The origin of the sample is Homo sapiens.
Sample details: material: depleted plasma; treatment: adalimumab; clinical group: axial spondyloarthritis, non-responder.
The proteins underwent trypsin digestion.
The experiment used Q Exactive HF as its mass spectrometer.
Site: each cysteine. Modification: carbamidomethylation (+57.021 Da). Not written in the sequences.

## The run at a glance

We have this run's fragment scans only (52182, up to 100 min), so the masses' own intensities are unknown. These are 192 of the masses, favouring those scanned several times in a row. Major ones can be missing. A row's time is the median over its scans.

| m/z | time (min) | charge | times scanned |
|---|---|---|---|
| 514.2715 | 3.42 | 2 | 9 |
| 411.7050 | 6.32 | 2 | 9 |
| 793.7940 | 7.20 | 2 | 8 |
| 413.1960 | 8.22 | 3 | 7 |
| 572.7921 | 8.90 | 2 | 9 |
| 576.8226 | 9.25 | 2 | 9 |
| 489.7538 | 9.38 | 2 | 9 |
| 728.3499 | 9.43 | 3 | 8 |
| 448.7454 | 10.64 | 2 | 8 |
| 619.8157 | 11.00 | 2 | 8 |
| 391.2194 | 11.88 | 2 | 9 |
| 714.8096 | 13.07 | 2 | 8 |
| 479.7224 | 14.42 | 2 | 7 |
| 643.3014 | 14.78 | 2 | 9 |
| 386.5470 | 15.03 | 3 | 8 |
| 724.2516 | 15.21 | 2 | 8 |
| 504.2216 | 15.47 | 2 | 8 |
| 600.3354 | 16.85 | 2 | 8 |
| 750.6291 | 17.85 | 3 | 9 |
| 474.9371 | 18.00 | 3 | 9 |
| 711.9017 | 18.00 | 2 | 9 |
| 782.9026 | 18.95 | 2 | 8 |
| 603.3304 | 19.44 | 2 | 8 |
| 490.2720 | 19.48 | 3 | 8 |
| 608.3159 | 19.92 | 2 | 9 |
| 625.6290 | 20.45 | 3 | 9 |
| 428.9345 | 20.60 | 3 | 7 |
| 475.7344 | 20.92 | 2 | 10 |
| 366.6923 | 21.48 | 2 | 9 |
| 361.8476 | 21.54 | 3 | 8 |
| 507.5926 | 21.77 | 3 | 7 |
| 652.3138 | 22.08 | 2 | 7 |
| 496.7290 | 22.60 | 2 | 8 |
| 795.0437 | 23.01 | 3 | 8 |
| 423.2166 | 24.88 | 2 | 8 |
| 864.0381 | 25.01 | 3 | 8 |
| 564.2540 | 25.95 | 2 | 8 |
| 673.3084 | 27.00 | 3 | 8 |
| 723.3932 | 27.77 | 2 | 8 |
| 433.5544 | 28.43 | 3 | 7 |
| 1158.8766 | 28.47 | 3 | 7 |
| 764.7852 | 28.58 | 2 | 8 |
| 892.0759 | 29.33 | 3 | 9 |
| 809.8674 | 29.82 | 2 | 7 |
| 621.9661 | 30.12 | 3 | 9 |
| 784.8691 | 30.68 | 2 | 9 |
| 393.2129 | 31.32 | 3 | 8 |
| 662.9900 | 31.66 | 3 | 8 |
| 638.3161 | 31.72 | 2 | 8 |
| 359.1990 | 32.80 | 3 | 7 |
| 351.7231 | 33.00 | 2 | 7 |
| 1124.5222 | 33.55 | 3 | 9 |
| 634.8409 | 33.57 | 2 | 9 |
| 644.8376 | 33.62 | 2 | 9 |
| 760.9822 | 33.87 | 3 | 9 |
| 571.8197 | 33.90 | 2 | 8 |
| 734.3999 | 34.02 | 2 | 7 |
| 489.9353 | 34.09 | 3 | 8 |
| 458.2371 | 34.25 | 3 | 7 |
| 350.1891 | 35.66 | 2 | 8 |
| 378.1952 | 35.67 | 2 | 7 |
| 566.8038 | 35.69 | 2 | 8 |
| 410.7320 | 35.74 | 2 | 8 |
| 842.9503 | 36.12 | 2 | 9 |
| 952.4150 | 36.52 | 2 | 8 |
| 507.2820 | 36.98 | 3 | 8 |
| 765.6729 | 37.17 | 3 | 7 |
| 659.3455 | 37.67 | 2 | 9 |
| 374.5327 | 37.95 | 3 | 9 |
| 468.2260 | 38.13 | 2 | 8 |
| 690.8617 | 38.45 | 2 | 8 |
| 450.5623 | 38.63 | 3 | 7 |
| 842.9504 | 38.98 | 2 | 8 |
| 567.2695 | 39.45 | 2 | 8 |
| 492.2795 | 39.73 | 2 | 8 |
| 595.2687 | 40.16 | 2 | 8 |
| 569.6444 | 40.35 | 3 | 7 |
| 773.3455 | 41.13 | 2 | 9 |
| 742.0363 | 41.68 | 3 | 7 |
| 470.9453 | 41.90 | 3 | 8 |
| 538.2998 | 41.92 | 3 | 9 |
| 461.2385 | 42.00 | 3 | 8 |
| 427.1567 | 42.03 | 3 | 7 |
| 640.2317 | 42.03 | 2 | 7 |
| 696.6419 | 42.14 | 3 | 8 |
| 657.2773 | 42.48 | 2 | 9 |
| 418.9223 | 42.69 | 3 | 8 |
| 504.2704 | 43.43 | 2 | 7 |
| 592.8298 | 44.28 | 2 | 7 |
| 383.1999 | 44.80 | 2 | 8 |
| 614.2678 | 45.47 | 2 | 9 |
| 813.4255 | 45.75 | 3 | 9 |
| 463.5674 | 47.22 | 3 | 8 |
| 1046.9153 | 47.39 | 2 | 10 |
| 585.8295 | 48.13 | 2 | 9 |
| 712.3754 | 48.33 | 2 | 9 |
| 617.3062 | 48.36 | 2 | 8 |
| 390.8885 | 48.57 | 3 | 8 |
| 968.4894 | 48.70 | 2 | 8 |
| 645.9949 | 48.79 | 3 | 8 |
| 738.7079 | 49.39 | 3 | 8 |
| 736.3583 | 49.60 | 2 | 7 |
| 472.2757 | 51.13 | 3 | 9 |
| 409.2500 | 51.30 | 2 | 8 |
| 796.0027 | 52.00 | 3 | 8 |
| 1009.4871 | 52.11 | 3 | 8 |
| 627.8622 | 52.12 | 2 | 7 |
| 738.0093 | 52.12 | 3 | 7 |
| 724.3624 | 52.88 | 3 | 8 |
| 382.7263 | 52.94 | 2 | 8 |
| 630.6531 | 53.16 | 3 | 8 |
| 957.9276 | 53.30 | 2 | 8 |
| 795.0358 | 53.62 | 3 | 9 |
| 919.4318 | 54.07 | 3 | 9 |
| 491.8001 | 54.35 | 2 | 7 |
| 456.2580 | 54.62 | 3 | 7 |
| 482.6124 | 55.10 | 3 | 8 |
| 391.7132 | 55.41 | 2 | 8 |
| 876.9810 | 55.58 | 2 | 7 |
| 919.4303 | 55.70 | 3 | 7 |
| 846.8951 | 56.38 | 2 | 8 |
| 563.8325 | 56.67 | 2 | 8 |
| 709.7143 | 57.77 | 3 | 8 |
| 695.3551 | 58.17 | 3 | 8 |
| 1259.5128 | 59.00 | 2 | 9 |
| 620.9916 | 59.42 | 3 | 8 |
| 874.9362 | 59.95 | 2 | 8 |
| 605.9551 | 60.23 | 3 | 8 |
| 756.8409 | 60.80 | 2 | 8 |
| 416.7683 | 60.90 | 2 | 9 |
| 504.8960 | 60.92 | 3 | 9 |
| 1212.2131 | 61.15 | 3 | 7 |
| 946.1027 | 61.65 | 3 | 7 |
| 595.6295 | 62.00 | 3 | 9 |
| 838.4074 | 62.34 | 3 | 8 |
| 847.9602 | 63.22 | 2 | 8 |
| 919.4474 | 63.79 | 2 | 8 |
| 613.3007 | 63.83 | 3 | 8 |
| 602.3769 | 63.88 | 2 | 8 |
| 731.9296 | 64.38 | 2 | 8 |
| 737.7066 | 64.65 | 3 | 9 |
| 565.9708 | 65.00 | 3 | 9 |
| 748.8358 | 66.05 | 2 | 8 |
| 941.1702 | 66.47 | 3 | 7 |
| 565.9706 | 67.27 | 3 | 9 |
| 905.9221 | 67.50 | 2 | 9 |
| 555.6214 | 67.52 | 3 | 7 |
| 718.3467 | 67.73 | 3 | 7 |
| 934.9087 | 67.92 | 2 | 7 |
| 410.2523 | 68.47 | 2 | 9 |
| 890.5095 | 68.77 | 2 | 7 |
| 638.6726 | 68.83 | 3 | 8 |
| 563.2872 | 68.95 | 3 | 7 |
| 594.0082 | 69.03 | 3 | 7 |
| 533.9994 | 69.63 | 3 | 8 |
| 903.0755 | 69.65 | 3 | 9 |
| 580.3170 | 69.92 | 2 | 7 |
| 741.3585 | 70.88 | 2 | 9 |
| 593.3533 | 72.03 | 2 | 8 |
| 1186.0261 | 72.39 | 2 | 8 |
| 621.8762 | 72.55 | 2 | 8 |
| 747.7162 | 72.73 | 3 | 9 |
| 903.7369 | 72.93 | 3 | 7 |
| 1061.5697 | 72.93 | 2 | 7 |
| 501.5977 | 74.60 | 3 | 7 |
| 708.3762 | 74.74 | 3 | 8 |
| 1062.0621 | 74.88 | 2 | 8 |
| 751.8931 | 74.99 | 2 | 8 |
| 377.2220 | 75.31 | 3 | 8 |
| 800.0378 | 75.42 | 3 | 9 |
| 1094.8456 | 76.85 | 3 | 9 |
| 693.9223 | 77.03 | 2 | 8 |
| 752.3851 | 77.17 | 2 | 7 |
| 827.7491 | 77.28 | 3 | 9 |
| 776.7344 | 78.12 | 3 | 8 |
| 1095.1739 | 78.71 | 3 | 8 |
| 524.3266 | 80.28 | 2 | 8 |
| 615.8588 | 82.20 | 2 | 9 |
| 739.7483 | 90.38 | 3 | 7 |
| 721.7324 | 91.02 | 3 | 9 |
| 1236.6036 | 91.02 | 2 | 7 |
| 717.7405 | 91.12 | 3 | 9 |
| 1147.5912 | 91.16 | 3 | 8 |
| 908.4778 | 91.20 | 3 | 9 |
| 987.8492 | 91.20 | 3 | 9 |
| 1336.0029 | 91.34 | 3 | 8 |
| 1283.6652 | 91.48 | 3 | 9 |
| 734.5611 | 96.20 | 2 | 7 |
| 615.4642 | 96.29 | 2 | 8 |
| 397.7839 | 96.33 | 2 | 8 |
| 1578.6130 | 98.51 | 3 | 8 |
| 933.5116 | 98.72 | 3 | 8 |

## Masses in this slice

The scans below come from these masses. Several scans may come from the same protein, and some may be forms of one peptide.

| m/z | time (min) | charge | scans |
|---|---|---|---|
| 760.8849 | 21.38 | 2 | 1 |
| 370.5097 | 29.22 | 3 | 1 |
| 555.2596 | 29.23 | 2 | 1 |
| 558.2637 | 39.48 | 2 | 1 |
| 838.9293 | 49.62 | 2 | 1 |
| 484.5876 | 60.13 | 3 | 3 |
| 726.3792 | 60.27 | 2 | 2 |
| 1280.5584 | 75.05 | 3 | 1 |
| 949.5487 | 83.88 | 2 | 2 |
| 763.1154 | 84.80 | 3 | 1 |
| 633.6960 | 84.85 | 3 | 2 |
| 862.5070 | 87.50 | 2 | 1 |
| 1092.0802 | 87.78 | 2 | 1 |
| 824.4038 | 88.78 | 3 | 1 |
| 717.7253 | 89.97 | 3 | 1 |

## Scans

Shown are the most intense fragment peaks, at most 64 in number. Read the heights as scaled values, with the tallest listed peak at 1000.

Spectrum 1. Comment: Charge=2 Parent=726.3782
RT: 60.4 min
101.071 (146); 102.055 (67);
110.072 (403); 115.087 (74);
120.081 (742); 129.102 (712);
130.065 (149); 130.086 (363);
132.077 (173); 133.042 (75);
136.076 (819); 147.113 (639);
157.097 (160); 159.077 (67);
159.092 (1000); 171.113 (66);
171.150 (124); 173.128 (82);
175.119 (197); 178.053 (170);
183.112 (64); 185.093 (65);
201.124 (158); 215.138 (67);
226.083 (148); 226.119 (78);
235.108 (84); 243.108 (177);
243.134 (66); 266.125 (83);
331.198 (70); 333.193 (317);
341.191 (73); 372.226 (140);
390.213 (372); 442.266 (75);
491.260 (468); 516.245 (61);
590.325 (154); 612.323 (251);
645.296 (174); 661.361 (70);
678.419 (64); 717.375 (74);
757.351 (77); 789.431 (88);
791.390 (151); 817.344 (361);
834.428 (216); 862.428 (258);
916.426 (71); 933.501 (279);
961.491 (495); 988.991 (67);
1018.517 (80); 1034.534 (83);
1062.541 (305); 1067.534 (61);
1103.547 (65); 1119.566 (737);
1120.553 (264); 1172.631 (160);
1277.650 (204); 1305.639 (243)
Interpretation: IDRFMQAVTGWK
Confidence: 99%
Source protein: Angiotensinogen (AGT, P01019)
Peak labels: 147.113: y1, 333.193: y2, 390.213: y3, 491.260: y4, 590.325: y5, 661.361: y6, 789.431: y7, 1067.534: y9, 612.323: y10++, 791.390: b6, 862.428: b7, 961.491: b8, 1062.541: b9, 1119.566: b10, 1305.639: b11, 129.102: y1-H2O, 130.086: y1-NH3, 201.124: a2, 834.428: a7, 933.501: a8, 1277.650: a11, 717.375: prec-H2O++, 159.077: internal TG, 171.113: internal AV, 101.071: Imm-Q, 120.081: Imm-F, 159.092: Imm-W

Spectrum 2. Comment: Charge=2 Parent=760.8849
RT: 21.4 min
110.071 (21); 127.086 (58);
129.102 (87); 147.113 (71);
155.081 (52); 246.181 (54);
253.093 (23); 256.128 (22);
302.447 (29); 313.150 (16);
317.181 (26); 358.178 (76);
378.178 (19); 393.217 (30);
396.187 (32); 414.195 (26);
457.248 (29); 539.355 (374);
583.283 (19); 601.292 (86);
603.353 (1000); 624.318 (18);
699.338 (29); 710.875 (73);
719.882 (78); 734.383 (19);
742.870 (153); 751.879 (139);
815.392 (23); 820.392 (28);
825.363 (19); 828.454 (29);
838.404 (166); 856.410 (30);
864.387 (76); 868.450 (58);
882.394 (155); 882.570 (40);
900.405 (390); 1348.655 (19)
Interpretation: none found

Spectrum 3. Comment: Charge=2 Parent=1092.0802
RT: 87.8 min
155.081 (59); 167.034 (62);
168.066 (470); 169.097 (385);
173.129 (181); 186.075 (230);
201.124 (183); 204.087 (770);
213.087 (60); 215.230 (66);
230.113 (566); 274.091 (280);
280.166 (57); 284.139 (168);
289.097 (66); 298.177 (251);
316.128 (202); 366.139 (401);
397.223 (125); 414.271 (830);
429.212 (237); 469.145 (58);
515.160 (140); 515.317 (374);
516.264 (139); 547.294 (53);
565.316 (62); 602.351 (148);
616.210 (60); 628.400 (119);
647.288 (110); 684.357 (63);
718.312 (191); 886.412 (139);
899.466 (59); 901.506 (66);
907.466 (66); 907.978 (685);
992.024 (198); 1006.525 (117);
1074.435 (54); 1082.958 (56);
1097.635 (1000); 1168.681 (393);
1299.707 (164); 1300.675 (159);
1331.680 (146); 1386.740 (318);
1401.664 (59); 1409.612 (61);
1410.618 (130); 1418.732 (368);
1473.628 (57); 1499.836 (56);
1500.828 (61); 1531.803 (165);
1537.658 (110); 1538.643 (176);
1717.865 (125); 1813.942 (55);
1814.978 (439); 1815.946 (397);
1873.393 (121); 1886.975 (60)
Interpretation: SLPAPWLSM[Dioxidation]APVSWITPGLK
Confidence: 65%
Other contenders: SLPAPW[Dioxidation]LSMAPVSWITPGLK (confidence 20%); something else (confidence 15%)
The fragments leave the site open.
Source protein: Alpha-1B-glycoprotein (A1BG, P04217)
Peak labels (best match): 414.271: y4, 515.317: y5, 628.400: y6, 901.506: y8, 1097.635: y10, 1168.681: y11, 1331.680: y12, 1418.732: y13, 1531.803: y14, 1717.865: y15, 1814.978: y16, 907.978: y16++, 992.024: y18++, 201.124: b2, 298.177: b3, 899.466: y16-NH3++, 280.166: b3-H2O, 173.129: a2, 155.081: internal PG, 169.097: internal PA, 284.139: internal PW, 397.223: internal PWL, 565.316: internal PAPWL, 647.288: internal PWLSM[Dioxidation]

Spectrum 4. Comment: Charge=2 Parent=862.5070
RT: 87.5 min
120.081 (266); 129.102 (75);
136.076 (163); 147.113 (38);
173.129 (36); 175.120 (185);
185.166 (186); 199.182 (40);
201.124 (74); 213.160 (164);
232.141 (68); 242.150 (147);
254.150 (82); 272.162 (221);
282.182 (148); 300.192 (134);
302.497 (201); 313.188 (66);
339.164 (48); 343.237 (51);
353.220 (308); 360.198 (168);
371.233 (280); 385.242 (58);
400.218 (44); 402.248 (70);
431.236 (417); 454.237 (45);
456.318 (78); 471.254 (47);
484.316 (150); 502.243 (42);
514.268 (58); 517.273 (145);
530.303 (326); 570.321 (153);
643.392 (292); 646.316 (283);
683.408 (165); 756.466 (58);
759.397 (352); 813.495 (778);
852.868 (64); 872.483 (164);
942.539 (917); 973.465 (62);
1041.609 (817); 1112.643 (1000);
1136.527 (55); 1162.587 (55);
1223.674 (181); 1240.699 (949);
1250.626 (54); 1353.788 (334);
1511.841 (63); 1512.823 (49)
Interpretation: VLSALQAVQ[Deamidated]GLLVAQGR
Confidence: 99%
Source protein: Angiotensinogen (AGT, P01019)
Peak labels: 175.120: y1, 232.141: y2, 360.198: y3, 431.236: y4, 530.303: y5, 643.392: y6, 756.466: y7, 813.495: y8, 942.539: y9, 1041.609: y10, 1112.643: y11, 1240.699: y12, 1353.788: y13, 1511.841: y15, 213.160: b2, 300.192: b3, 371.233: b4, 484.316: b5, 683.408: b7, 1223.674: y12-NH3, 282.182: b3-H2O, 353.220: b4-H2O, 185.166: a2, 343.237: a4, 456.318: a5, 173.129: internal LS-CO, 201.124: internal LS, 242.150: internal LQ, 254.150: internal LSA-H2O, 272.162: internal LSA, 313.188: internal ALQ, 385.242: internal LSAL, 400.218: internal SALQ

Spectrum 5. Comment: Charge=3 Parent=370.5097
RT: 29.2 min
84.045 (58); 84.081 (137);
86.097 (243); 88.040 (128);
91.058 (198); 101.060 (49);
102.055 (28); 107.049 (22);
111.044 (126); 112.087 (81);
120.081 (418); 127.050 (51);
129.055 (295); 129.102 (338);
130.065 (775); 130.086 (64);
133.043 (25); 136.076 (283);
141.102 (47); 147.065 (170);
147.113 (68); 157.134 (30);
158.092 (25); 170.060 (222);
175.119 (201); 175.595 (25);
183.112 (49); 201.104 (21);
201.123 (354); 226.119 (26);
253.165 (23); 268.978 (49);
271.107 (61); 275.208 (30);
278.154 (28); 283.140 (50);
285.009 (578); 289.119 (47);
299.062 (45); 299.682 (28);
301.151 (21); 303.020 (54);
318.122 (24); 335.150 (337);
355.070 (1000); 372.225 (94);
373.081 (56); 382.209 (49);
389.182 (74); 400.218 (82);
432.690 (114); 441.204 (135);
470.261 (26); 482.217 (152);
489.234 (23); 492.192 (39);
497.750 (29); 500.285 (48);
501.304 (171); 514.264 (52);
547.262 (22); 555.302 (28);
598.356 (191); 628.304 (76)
Interpretation: DLRENFCR
Confidence: 99%
Source protein: Hepatocyte growth factor-like protein (MST1, P26927)
Peak labels: 175.119: y1, 335.150: y2, 482.217: y3, 441.204: y6++, 497.750: y7++, 514.264: b4, 628.304: b5, 158.092: y1-NH3, 318.122: y2-NH3, 432.690: y6-NH3++, 489.234: y7-NH3++, 88.040: a1, 201.123: a2, 547.262: internal RENF, 84.045: Imm-E-H2O, 86.097: Imm-L/I, 102.055: Imm-E, 112.087: Imm-R-NH3, 120.081: Imm-F, 133.043: Imm-C(cam)

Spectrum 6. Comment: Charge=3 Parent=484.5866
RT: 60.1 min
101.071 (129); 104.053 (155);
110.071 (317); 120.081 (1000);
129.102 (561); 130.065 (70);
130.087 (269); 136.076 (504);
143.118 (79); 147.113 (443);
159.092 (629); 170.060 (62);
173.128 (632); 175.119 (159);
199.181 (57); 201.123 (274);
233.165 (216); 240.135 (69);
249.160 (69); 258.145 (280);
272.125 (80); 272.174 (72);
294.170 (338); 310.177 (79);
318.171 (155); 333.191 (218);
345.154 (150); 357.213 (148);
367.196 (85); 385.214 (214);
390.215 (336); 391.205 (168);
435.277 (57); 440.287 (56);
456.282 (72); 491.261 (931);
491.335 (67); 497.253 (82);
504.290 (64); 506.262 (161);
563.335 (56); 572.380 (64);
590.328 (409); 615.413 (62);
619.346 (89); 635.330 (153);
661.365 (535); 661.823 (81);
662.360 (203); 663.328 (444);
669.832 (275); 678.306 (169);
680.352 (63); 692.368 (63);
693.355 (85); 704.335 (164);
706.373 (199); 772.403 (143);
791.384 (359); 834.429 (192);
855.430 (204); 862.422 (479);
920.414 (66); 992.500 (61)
The same neutral mass as scan 1, in a different charge state and at about the same time. Recurring here: that scan's b6, b7, y1, y2, y3, y4, y5 and y6.
Interpretation: IDRFMQAVTGWK
Confidence: 99%
Source protein: Angiotensinogen (AGT, P01019)
Peak labels: 147.113: y1, 333.191: y2, 390.215: y3, 491.261: y4, 590.328: y5, 661.365: y6, 669.832: y11++, 385.214: b3, 663.328: b5, 791.384: b6, 862.422: b7, 129.102: y1-H2O, 130.087: y1-NH3, 772.403: y7-NH3, 201.123: a2, 635.330: a5, 834.429: a7, 240.135: internal VTG-H2O, 258.145: internal VTG, 345.154: internal TGW, 101.071: Imm-Q, 104.053: Imm-M, 120.081: Imm-F, 159.092: Imm-W

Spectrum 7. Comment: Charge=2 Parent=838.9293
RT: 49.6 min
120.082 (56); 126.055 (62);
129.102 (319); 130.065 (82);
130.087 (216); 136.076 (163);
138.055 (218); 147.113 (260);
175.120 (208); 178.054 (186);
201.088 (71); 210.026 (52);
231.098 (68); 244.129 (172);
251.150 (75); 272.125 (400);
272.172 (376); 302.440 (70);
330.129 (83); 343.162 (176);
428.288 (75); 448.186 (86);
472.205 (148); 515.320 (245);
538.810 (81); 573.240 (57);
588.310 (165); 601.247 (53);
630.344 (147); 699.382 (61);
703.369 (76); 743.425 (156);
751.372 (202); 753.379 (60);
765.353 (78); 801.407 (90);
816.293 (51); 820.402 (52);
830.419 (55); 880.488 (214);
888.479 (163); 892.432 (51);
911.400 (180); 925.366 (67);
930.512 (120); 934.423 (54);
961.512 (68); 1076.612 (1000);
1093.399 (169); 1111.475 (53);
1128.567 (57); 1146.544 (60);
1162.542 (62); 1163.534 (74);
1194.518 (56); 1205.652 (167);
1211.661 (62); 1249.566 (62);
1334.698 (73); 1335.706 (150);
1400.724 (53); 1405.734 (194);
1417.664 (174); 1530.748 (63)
Interpretation: N[Deamidated]GVAQ[Deamidated]EPVHLDSPAIK
Confidence: 98%
Source protein: Alpha-1B-glycoprotein (A1BG, P04217)
Peak labels: 147.113: y1, 428.288: y4, 515.320: y5, 630.344: y6, 743.425: y7, 880.488: y8, 1076.612: y10, 538.810: y10++, 1205.652: y11, 1334.698: y12, 1405.734: y13, 703.369: y13++, 272.125: b3, 343.162: b4, 472.205: b5, 601.247: b6, 934.423: b9, 1162.542: b11, 1249.566: b12, 1417.664: b14, 1530.748: b15, 129.102: y1-H2O, 130.087: y1-NH3, 244.129: a3, 830.419: prec-NH3++, 201.088: internal AQ[Deamidated], 251.150: internal HL, 330.129: internal AQ[Deamidated]E

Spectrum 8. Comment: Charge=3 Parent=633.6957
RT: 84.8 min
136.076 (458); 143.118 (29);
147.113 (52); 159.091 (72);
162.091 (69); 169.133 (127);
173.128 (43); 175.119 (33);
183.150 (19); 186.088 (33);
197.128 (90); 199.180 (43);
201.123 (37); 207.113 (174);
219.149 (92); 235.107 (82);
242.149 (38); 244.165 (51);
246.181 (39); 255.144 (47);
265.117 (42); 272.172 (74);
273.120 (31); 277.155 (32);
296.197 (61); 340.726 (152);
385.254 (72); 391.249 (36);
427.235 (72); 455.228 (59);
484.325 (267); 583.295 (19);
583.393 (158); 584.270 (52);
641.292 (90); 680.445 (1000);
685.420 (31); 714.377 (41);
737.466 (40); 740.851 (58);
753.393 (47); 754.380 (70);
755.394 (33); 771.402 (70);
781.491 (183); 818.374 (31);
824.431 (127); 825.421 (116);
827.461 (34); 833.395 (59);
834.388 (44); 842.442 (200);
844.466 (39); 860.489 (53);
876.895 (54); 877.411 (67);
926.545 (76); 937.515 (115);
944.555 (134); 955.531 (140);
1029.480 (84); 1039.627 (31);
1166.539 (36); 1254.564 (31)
Interpretation: QPFVQ[Deamidated]GLALYTPVVLPR
Confidence: 90%
Source protein: Angiotensinogen (AGT, P01019)
Peak labels: 175.119: y1, 272.172: y2, 385.254: y3, 484.325: y4, 583.393: y5, 680.445: y6, 340.726: y6++, 781.491: y7, 391.249: y7++, 944.555: y8, 771.402: b7, 842.442: b8, 955.531: b9, 255.144: y2-NH3, 926.545: y8-H2O, 1039.627: y9-H2O, 455.228: b4-NH3, 584.270: b5-NH3, 641.292: b6-NH3, 753.393: b7-H2O, 754.380: b7-NH3, 824.431: b8-H2O, 825.421: b8-NH3, 937.515: b9-H2O, 169.133: internal PV-CO, 197.128: internal PV, 242.149: internal GLA, 265.117: internal YT, 277.155: internal LY, 296.197: internal PVV, 136.076: Imm-Y

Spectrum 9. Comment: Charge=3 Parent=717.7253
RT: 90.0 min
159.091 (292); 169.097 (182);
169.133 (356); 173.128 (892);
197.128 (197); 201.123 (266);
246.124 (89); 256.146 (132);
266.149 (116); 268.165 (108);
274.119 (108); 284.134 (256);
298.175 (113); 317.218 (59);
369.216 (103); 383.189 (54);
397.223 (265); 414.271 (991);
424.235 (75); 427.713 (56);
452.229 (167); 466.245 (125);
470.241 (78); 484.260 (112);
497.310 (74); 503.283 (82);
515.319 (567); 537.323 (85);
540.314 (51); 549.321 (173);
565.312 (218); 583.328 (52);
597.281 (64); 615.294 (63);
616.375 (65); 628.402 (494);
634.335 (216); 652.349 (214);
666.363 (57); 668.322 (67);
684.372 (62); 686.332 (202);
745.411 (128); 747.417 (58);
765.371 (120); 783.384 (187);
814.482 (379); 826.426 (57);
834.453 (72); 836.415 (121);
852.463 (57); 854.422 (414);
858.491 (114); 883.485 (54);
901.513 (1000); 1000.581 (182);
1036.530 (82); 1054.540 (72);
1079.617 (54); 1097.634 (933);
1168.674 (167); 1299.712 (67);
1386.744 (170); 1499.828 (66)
Interpretation: SLPAPWLSMAPVSWITPGLK
Confidence: 99%
Source protein: Alpha-1B-glycoprotein (A1BG, P04217)
Peak labels: 317.218: y3, 414.271: y4, 515.319: y5, 628.402: y6, 814.482: y7, 901.513: y8, 1000.581: y9, 1097.634: y10, 549.321: y10++, 1168.674: y11, 1299.712: y12, 1386.744: y13, 1499.828: y14, 201.123: b2, 298.175: b3, 369.216: b4, 652.349: b6, 852.463: b8, 1054.540: b10, 497.310: y5-H2O, 1079.617: y10-H2O, 540.314: y10-H2O++, 634.335: b6-H2O, 747.417: b7-H2O, 834.453: b8-H2O, 1036.530: b10-H2O, 173.128: a2, 169.097: internal PA, 169.133: internal PV-CO, 197.128: internal PV, 246.124: internal SW-CO, 266.149: internal PAP, 268.165: internal APV, 274.119: internal SW, 397.223: internal PWL, 452.229: internal PAPW, 470.241: internal PVSW, 565.312: internal PAPWL, 583.328: internal PVSWI, 615.294: internal PWLSM, 684.372: internal PVSWIT, 686.332: internal PWLSMA, 159.091: Imm-W

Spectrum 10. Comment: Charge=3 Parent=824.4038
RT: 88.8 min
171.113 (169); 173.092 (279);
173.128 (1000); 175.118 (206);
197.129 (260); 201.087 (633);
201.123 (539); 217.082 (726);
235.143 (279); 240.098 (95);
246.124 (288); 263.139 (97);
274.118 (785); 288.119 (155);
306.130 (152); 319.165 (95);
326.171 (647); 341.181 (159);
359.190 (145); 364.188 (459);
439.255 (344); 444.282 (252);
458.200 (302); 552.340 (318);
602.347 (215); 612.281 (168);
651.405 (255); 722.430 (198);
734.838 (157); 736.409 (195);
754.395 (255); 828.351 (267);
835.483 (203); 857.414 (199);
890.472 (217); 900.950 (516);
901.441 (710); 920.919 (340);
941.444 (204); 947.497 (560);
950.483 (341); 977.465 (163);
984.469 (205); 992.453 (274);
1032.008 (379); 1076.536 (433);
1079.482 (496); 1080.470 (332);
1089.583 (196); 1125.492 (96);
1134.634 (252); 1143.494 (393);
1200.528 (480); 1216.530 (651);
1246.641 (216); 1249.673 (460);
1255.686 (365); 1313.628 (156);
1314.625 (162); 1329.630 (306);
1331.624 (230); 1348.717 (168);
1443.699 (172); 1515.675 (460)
Interpretation: SWVPHTFESELSDPVELLVAES
Confidence: 90%
Source protein: Alpha-1B-glycoprotein (A1BG, P04217)
Peak labels: 306.130: y3, 274.118: b2, 984.469: b8, 1200.528: b10, 1313.628: b11, 1515.675: b13, 920.919: b16++, 977.465: b17++, 217.082: y2-H2O, 288.119: y3-H2O, 246.124: a2, 1314.625: b11 iso1

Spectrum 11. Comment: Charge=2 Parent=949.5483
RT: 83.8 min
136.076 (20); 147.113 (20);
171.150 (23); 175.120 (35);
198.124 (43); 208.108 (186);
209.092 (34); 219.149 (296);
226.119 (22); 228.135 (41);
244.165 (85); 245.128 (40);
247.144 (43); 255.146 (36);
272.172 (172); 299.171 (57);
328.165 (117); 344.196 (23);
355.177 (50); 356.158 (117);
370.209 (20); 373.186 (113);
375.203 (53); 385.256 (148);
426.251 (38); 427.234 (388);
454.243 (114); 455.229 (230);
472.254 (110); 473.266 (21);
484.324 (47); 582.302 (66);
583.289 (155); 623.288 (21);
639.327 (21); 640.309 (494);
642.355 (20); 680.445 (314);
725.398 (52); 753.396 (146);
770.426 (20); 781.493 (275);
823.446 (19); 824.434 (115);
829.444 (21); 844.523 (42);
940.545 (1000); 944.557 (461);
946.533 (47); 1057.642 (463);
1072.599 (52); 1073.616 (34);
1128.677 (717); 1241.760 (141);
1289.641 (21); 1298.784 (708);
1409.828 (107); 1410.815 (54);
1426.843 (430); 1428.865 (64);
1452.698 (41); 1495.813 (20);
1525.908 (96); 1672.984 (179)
Against scan 8, this peptide measures about 0.98 Da lighter. Shared peaks include that scan's y1, y2, y3, y4, y6, y7 and y8. Shifted by that mass: that scan's b7 to 770.426.
Interpretation: QPFVQGLALYTPVVLPR
Confidence: 99%
Source protein: Angiotensinogen (AGT, P01019)
Peak labels: 175.120: y1, 272.172: y2, 385.256: y3, 484.324: y4, 680.445: y6, 781.493: y7, 944.557: y8, 1057.642: y9, 1128.677: y10, 1241.760: y11, 1298.784: y12, 1426.843: y13, 1525.908: y14, 1672.984: y15, 226.119: b2, 373.186: b3, 472.254: b4, 770.426: b7, 255.146: y2-NH3, 1409.828: y13-NH3, 208.108: b2-H2O, 209.092: b2-NH3, 355.177: b3-H2O, 356.158: b3-NH3, 454.243: b4-H2O, 455.229: b4-NH3, 582.302: b5-H2O, 583.289: b5-NH3, 639.327: b6-H2O, 640.309: b6-NH3, 753.396: b7-NH3, 823.446: b8-H2O, 824.434: b8-NH3, 198.124: a2, 940.545: prec-H2O++, 219.149: internal FV-CO, 228.135: internal VQ, 245.128: internal PF, 247.144: internal FV, 299.171: internal QGL, 344.196: internal PFV, 370.209: internal QGLA, 375.203: internal FVQ, 136.076: Imm-Y

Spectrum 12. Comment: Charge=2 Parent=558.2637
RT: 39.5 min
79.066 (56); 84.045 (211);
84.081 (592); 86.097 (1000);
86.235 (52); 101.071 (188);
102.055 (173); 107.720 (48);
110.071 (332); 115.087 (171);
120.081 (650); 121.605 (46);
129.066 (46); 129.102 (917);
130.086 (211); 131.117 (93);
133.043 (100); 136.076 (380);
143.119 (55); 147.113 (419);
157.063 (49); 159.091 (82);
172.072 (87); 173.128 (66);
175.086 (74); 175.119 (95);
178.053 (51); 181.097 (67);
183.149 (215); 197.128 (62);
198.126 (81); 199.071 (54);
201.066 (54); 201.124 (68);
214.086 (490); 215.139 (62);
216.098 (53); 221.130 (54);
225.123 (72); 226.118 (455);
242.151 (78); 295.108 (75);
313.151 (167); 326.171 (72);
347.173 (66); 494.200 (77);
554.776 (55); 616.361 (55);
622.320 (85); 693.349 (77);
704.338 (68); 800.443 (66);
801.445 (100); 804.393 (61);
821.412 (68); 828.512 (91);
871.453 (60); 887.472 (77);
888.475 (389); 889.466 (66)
Interpretation: FM[Oxidation]QAVTGW[Dioxidation]K
Confidence: 50%
Other contenders: something else (confidence 50%)
Source protein: Angiotensinogen (AGT, P01019), if the peptide is right
Peak labels: 147.113: y1, 622.320: y5, 693.349: y6, 821.412: y7, 295.108: b2, 494.200: b4, 129.102: y1-H2O, 130.086: y1-NH3, 804.393: y7-NH3, 84.045: Imm-Q-NH3, 84.081: Imm-K-NH3, 101.071: Imm-Q, 120.081: Imm-F, 159.091: Imm-W

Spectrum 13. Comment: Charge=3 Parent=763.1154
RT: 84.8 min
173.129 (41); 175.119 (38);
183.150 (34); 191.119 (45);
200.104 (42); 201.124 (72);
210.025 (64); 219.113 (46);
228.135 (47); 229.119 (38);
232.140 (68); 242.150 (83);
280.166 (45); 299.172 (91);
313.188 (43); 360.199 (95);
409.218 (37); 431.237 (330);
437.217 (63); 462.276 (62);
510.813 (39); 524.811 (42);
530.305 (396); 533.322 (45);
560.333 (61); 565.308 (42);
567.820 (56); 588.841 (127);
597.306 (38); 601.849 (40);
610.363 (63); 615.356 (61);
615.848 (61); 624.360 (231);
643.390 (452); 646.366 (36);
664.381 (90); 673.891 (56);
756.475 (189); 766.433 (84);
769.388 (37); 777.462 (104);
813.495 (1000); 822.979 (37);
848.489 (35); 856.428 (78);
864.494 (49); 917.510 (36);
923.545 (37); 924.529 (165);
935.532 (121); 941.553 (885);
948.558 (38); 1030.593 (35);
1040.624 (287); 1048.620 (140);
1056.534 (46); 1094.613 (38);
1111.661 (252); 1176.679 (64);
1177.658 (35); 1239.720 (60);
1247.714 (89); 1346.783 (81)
Relative to scan 4, this peptide measures about 563.32 Da heavier. Shared peaks include scan 4's y1, y2, y3, y4, y5, y6, y7 and y8.
Interpretation: LDAHKVLSALQAVQGLLVAQGR
Confidence: 99%
Source protein: Angiotensinogen (AGT, P01019)
Peak labels: 175.119: y1, 232.140: y2, 360.199: y3, 431.237: y4, 530.305: y5, 643.390: y6, 756.475: y7, 813.495: y8, 941.553: y9, 1040.624: y10, 1111.661: y11, 1239.720: y12, 229.119: b2, 437.217: b4, 219.113: b4++, 565.308: b5, 664.381: b6, 777.462: b7, 864.494: b8, 935.532: b9, 1048.620: b10, 524.811: b10++, 1176.679: b11, 588.841: b11++, 1247.714: b12, 624.360: b12++, 1346.783: b13, 673.891: b13++, 766.433: b15++, 822.979: b16++, 924.529: y9-NH3, 646.366: b6-H2O, 615.356: b12-H2O++, 615.848: b12-NH3++, 201.124: a2, 409.218: a4, 200.104: internal QA, 228.135: internal VQ, 242.150: internal LQ, 299.172: internal QAV, 313.188: internal ALQ

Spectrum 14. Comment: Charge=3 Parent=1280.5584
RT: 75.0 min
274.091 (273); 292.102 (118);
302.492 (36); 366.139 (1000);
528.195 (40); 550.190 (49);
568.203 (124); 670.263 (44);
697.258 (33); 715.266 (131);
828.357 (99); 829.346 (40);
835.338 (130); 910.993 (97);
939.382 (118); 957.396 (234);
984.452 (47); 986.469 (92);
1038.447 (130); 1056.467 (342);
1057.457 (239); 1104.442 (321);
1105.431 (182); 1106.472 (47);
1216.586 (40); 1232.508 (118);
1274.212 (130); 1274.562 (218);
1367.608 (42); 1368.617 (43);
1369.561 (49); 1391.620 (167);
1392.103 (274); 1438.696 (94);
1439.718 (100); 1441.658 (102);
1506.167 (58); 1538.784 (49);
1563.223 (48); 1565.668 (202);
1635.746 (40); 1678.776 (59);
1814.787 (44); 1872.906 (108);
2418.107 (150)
Interpretation: EGDHEFLEVPEAQEDVEATFPVHQPGN[Deamidated]YSCSYR picked at isotope +2
Confidence: 90%
Source protein: Alpha-1B-glycoprotein (A1BG, P04217)
Peak labels: 835.338: y6, 1104.442: y9, 1232.508: y10, 1369.561: y11, 1565.668: y13, 1391.620: y24++, 1635.746: y28++, 568.203: b5, 715.266: b6, 828.357: b7, 957.396: b8, 1056.467: b9, 1367.608: b24++, 550.190: b5-H2O, 697.258: b6-H2O, 939.382: b8-H2O, 1038.447: b9-H2O, 1274.212: prec-NH3+++

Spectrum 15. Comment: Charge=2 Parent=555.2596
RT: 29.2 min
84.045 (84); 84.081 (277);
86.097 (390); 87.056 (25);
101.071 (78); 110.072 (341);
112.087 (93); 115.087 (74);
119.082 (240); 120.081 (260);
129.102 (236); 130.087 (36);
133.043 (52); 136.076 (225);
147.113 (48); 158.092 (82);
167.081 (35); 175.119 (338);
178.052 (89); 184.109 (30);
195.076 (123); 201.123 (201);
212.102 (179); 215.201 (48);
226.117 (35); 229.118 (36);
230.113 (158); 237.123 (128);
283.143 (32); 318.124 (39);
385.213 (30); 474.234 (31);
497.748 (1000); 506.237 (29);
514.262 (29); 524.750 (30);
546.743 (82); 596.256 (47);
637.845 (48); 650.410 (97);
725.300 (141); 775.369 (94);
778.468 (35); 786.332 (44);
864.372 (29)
Same neutral mass as scan 5, in a different charge state and at about the same time. Recurring here: that scan's b4, y1 and y7++.
Interpretation: DLRENFCR
Confidence: 99%
Source protein: Hepatocyte growth factor-like protein (MST1, P26927)
Peak labels: 175.119: y1, 596.256: y4, 725.300: y5, 497.748: y7++, 229.118: b2, 385.213: b3, 514.262: b4, 775.369: b6, 158.092: y1-NH3, 318.124: y2-NH3, 864.372: y6-NH3, 201.123: a2, 546.743: prec-NH3++, 84.045: Imm-E-H2O, 86.097: Imm-L/I, 87.056: Imm-N, 112.087: Imm-R-NH3, 120.081: Imm-F, 133.043: Imm-C(cam)

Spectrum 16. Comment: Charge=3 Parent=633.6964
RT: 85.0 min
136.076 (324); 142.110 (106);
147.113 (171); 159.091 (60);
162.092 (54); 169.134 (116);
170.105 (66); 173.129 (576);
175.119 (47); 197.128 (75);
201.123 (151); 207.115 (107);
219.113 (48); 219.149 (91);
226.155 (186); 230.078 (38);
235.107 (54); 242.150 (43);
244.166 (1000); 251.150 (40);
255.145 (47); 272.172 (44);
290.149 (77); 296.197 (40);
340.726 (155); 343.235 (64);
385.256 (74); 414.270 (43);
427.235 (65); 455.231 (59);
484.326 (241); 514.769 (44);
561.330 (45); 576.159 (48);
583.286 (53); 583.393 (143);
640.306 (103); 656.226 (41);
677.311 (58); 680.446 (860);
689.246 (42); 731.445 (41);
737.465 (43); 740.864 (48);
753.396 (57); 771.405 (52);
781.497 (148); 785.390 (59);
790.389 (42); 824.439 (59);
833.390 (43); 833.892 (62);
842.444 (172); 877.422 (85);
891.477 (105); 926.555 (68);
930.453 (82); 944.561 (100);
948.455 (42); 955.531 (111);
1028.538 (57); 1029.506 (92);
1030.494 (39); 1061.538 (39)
The same precursor as scan 8 and at about the same time. A modification may sit on another residue here, which would move the fragments between the two sites. Recurring here: that scan's y2, y3, y4, y5, y6, y6++, y7 and y8.
Interpretation: Q[Deamidated]PFVQGLALYTPVVLPR
Confidence: 70%
Other contenders: QPFVQ[Deamidated]GLALYTPVVLPR (confidence 25%)
The fragments leave the site open.
Source protein: Angiotensinogen (AGT, P01019)
Peak labels (best match): 175.119: y1, 272.172: y2, 385.256: y3, 484.326: y4, 583.393: y5, 680.446: y6, 340.726: y6++, 781.497: y7, 944.561: y8, 771.405: b7, 842.444: b8, 955.531: b9, 255.145: y2-NH3, 926.555: y8-H2O, 455.231: b4-H2O, 583.286: b5-H2O, 640.306: b6-H2O, 753.396: b7-H2O, 824.439: b8-H2O, 242.150: internal GLA, 296.197: internal PVV, 136.076: Imm-Y

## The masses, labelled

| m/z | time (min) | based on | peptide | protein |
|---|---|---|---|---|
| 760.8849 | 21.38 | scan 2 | unassigned | - |
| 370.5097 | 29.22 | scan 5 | DLRENFCR | MST1 |
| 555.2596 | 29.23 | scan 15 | DLRENFCR | MST1 |
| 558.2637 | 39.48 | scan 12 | FM[Oxidation]QAVTGW[Dioxidation]K (only a guess) | AGT, if the peptide is right |
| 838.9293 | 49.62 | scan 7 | N[Deamidated]GVAQ[Deamidated]EPVHLDSPAIK | A1BG |
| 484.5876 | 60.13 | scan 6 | IDRFMQAVTGWK | AGT |
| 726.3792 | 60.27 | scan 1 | IDRFMQAVTGWK | AGT |
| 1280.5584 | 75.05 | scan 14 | EGDHEFLEVPEAQEDVEATFPVHQPGN[Deamidated]YSCSYR picked at isotope +2 | A1BG |
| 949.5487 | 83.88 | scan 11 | QPFVQGLALYTPVVLPR | AGT |
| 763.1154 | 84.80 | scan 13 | LDAHKVLSALQAVQGLLVAQGR | AGT |
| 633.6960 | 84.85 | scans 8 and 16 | QPFVQ[Deamidated]GLALYTPVVLPR | AGT |
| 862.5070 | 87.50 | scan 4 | VLSALQAVQ[Deamidated]GLLVAQGR | AGT |
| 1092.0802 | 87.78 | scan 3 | SLPAPWLSM[Dioxidation]APVSWITPGLK (site uncertain) | A1BG |
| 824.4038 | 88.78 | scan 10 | SWVPHTFESELSDPVELLVAES | A1BG |
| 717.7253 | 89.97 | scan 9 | SLPAPWLSMAPVSWITPGLK | A1BG |

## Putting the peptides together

- Scans 1, 4, 6, 8, 11, 13 and 16: 4 peptides of Angiotensinogen (AGT, P01019). These scans cover residues 166-187, 212-228 and 242-253 of its 476 residues. Scan 12 may belong here too.
- Scans 3, 7, 9, 10 and 14: 4 peptides of Alpha-1B-glycoprotein (A1BG, P04217). These scans cover residues 63-78, 115-134, 153-185 and 474-495 of its 495 residues.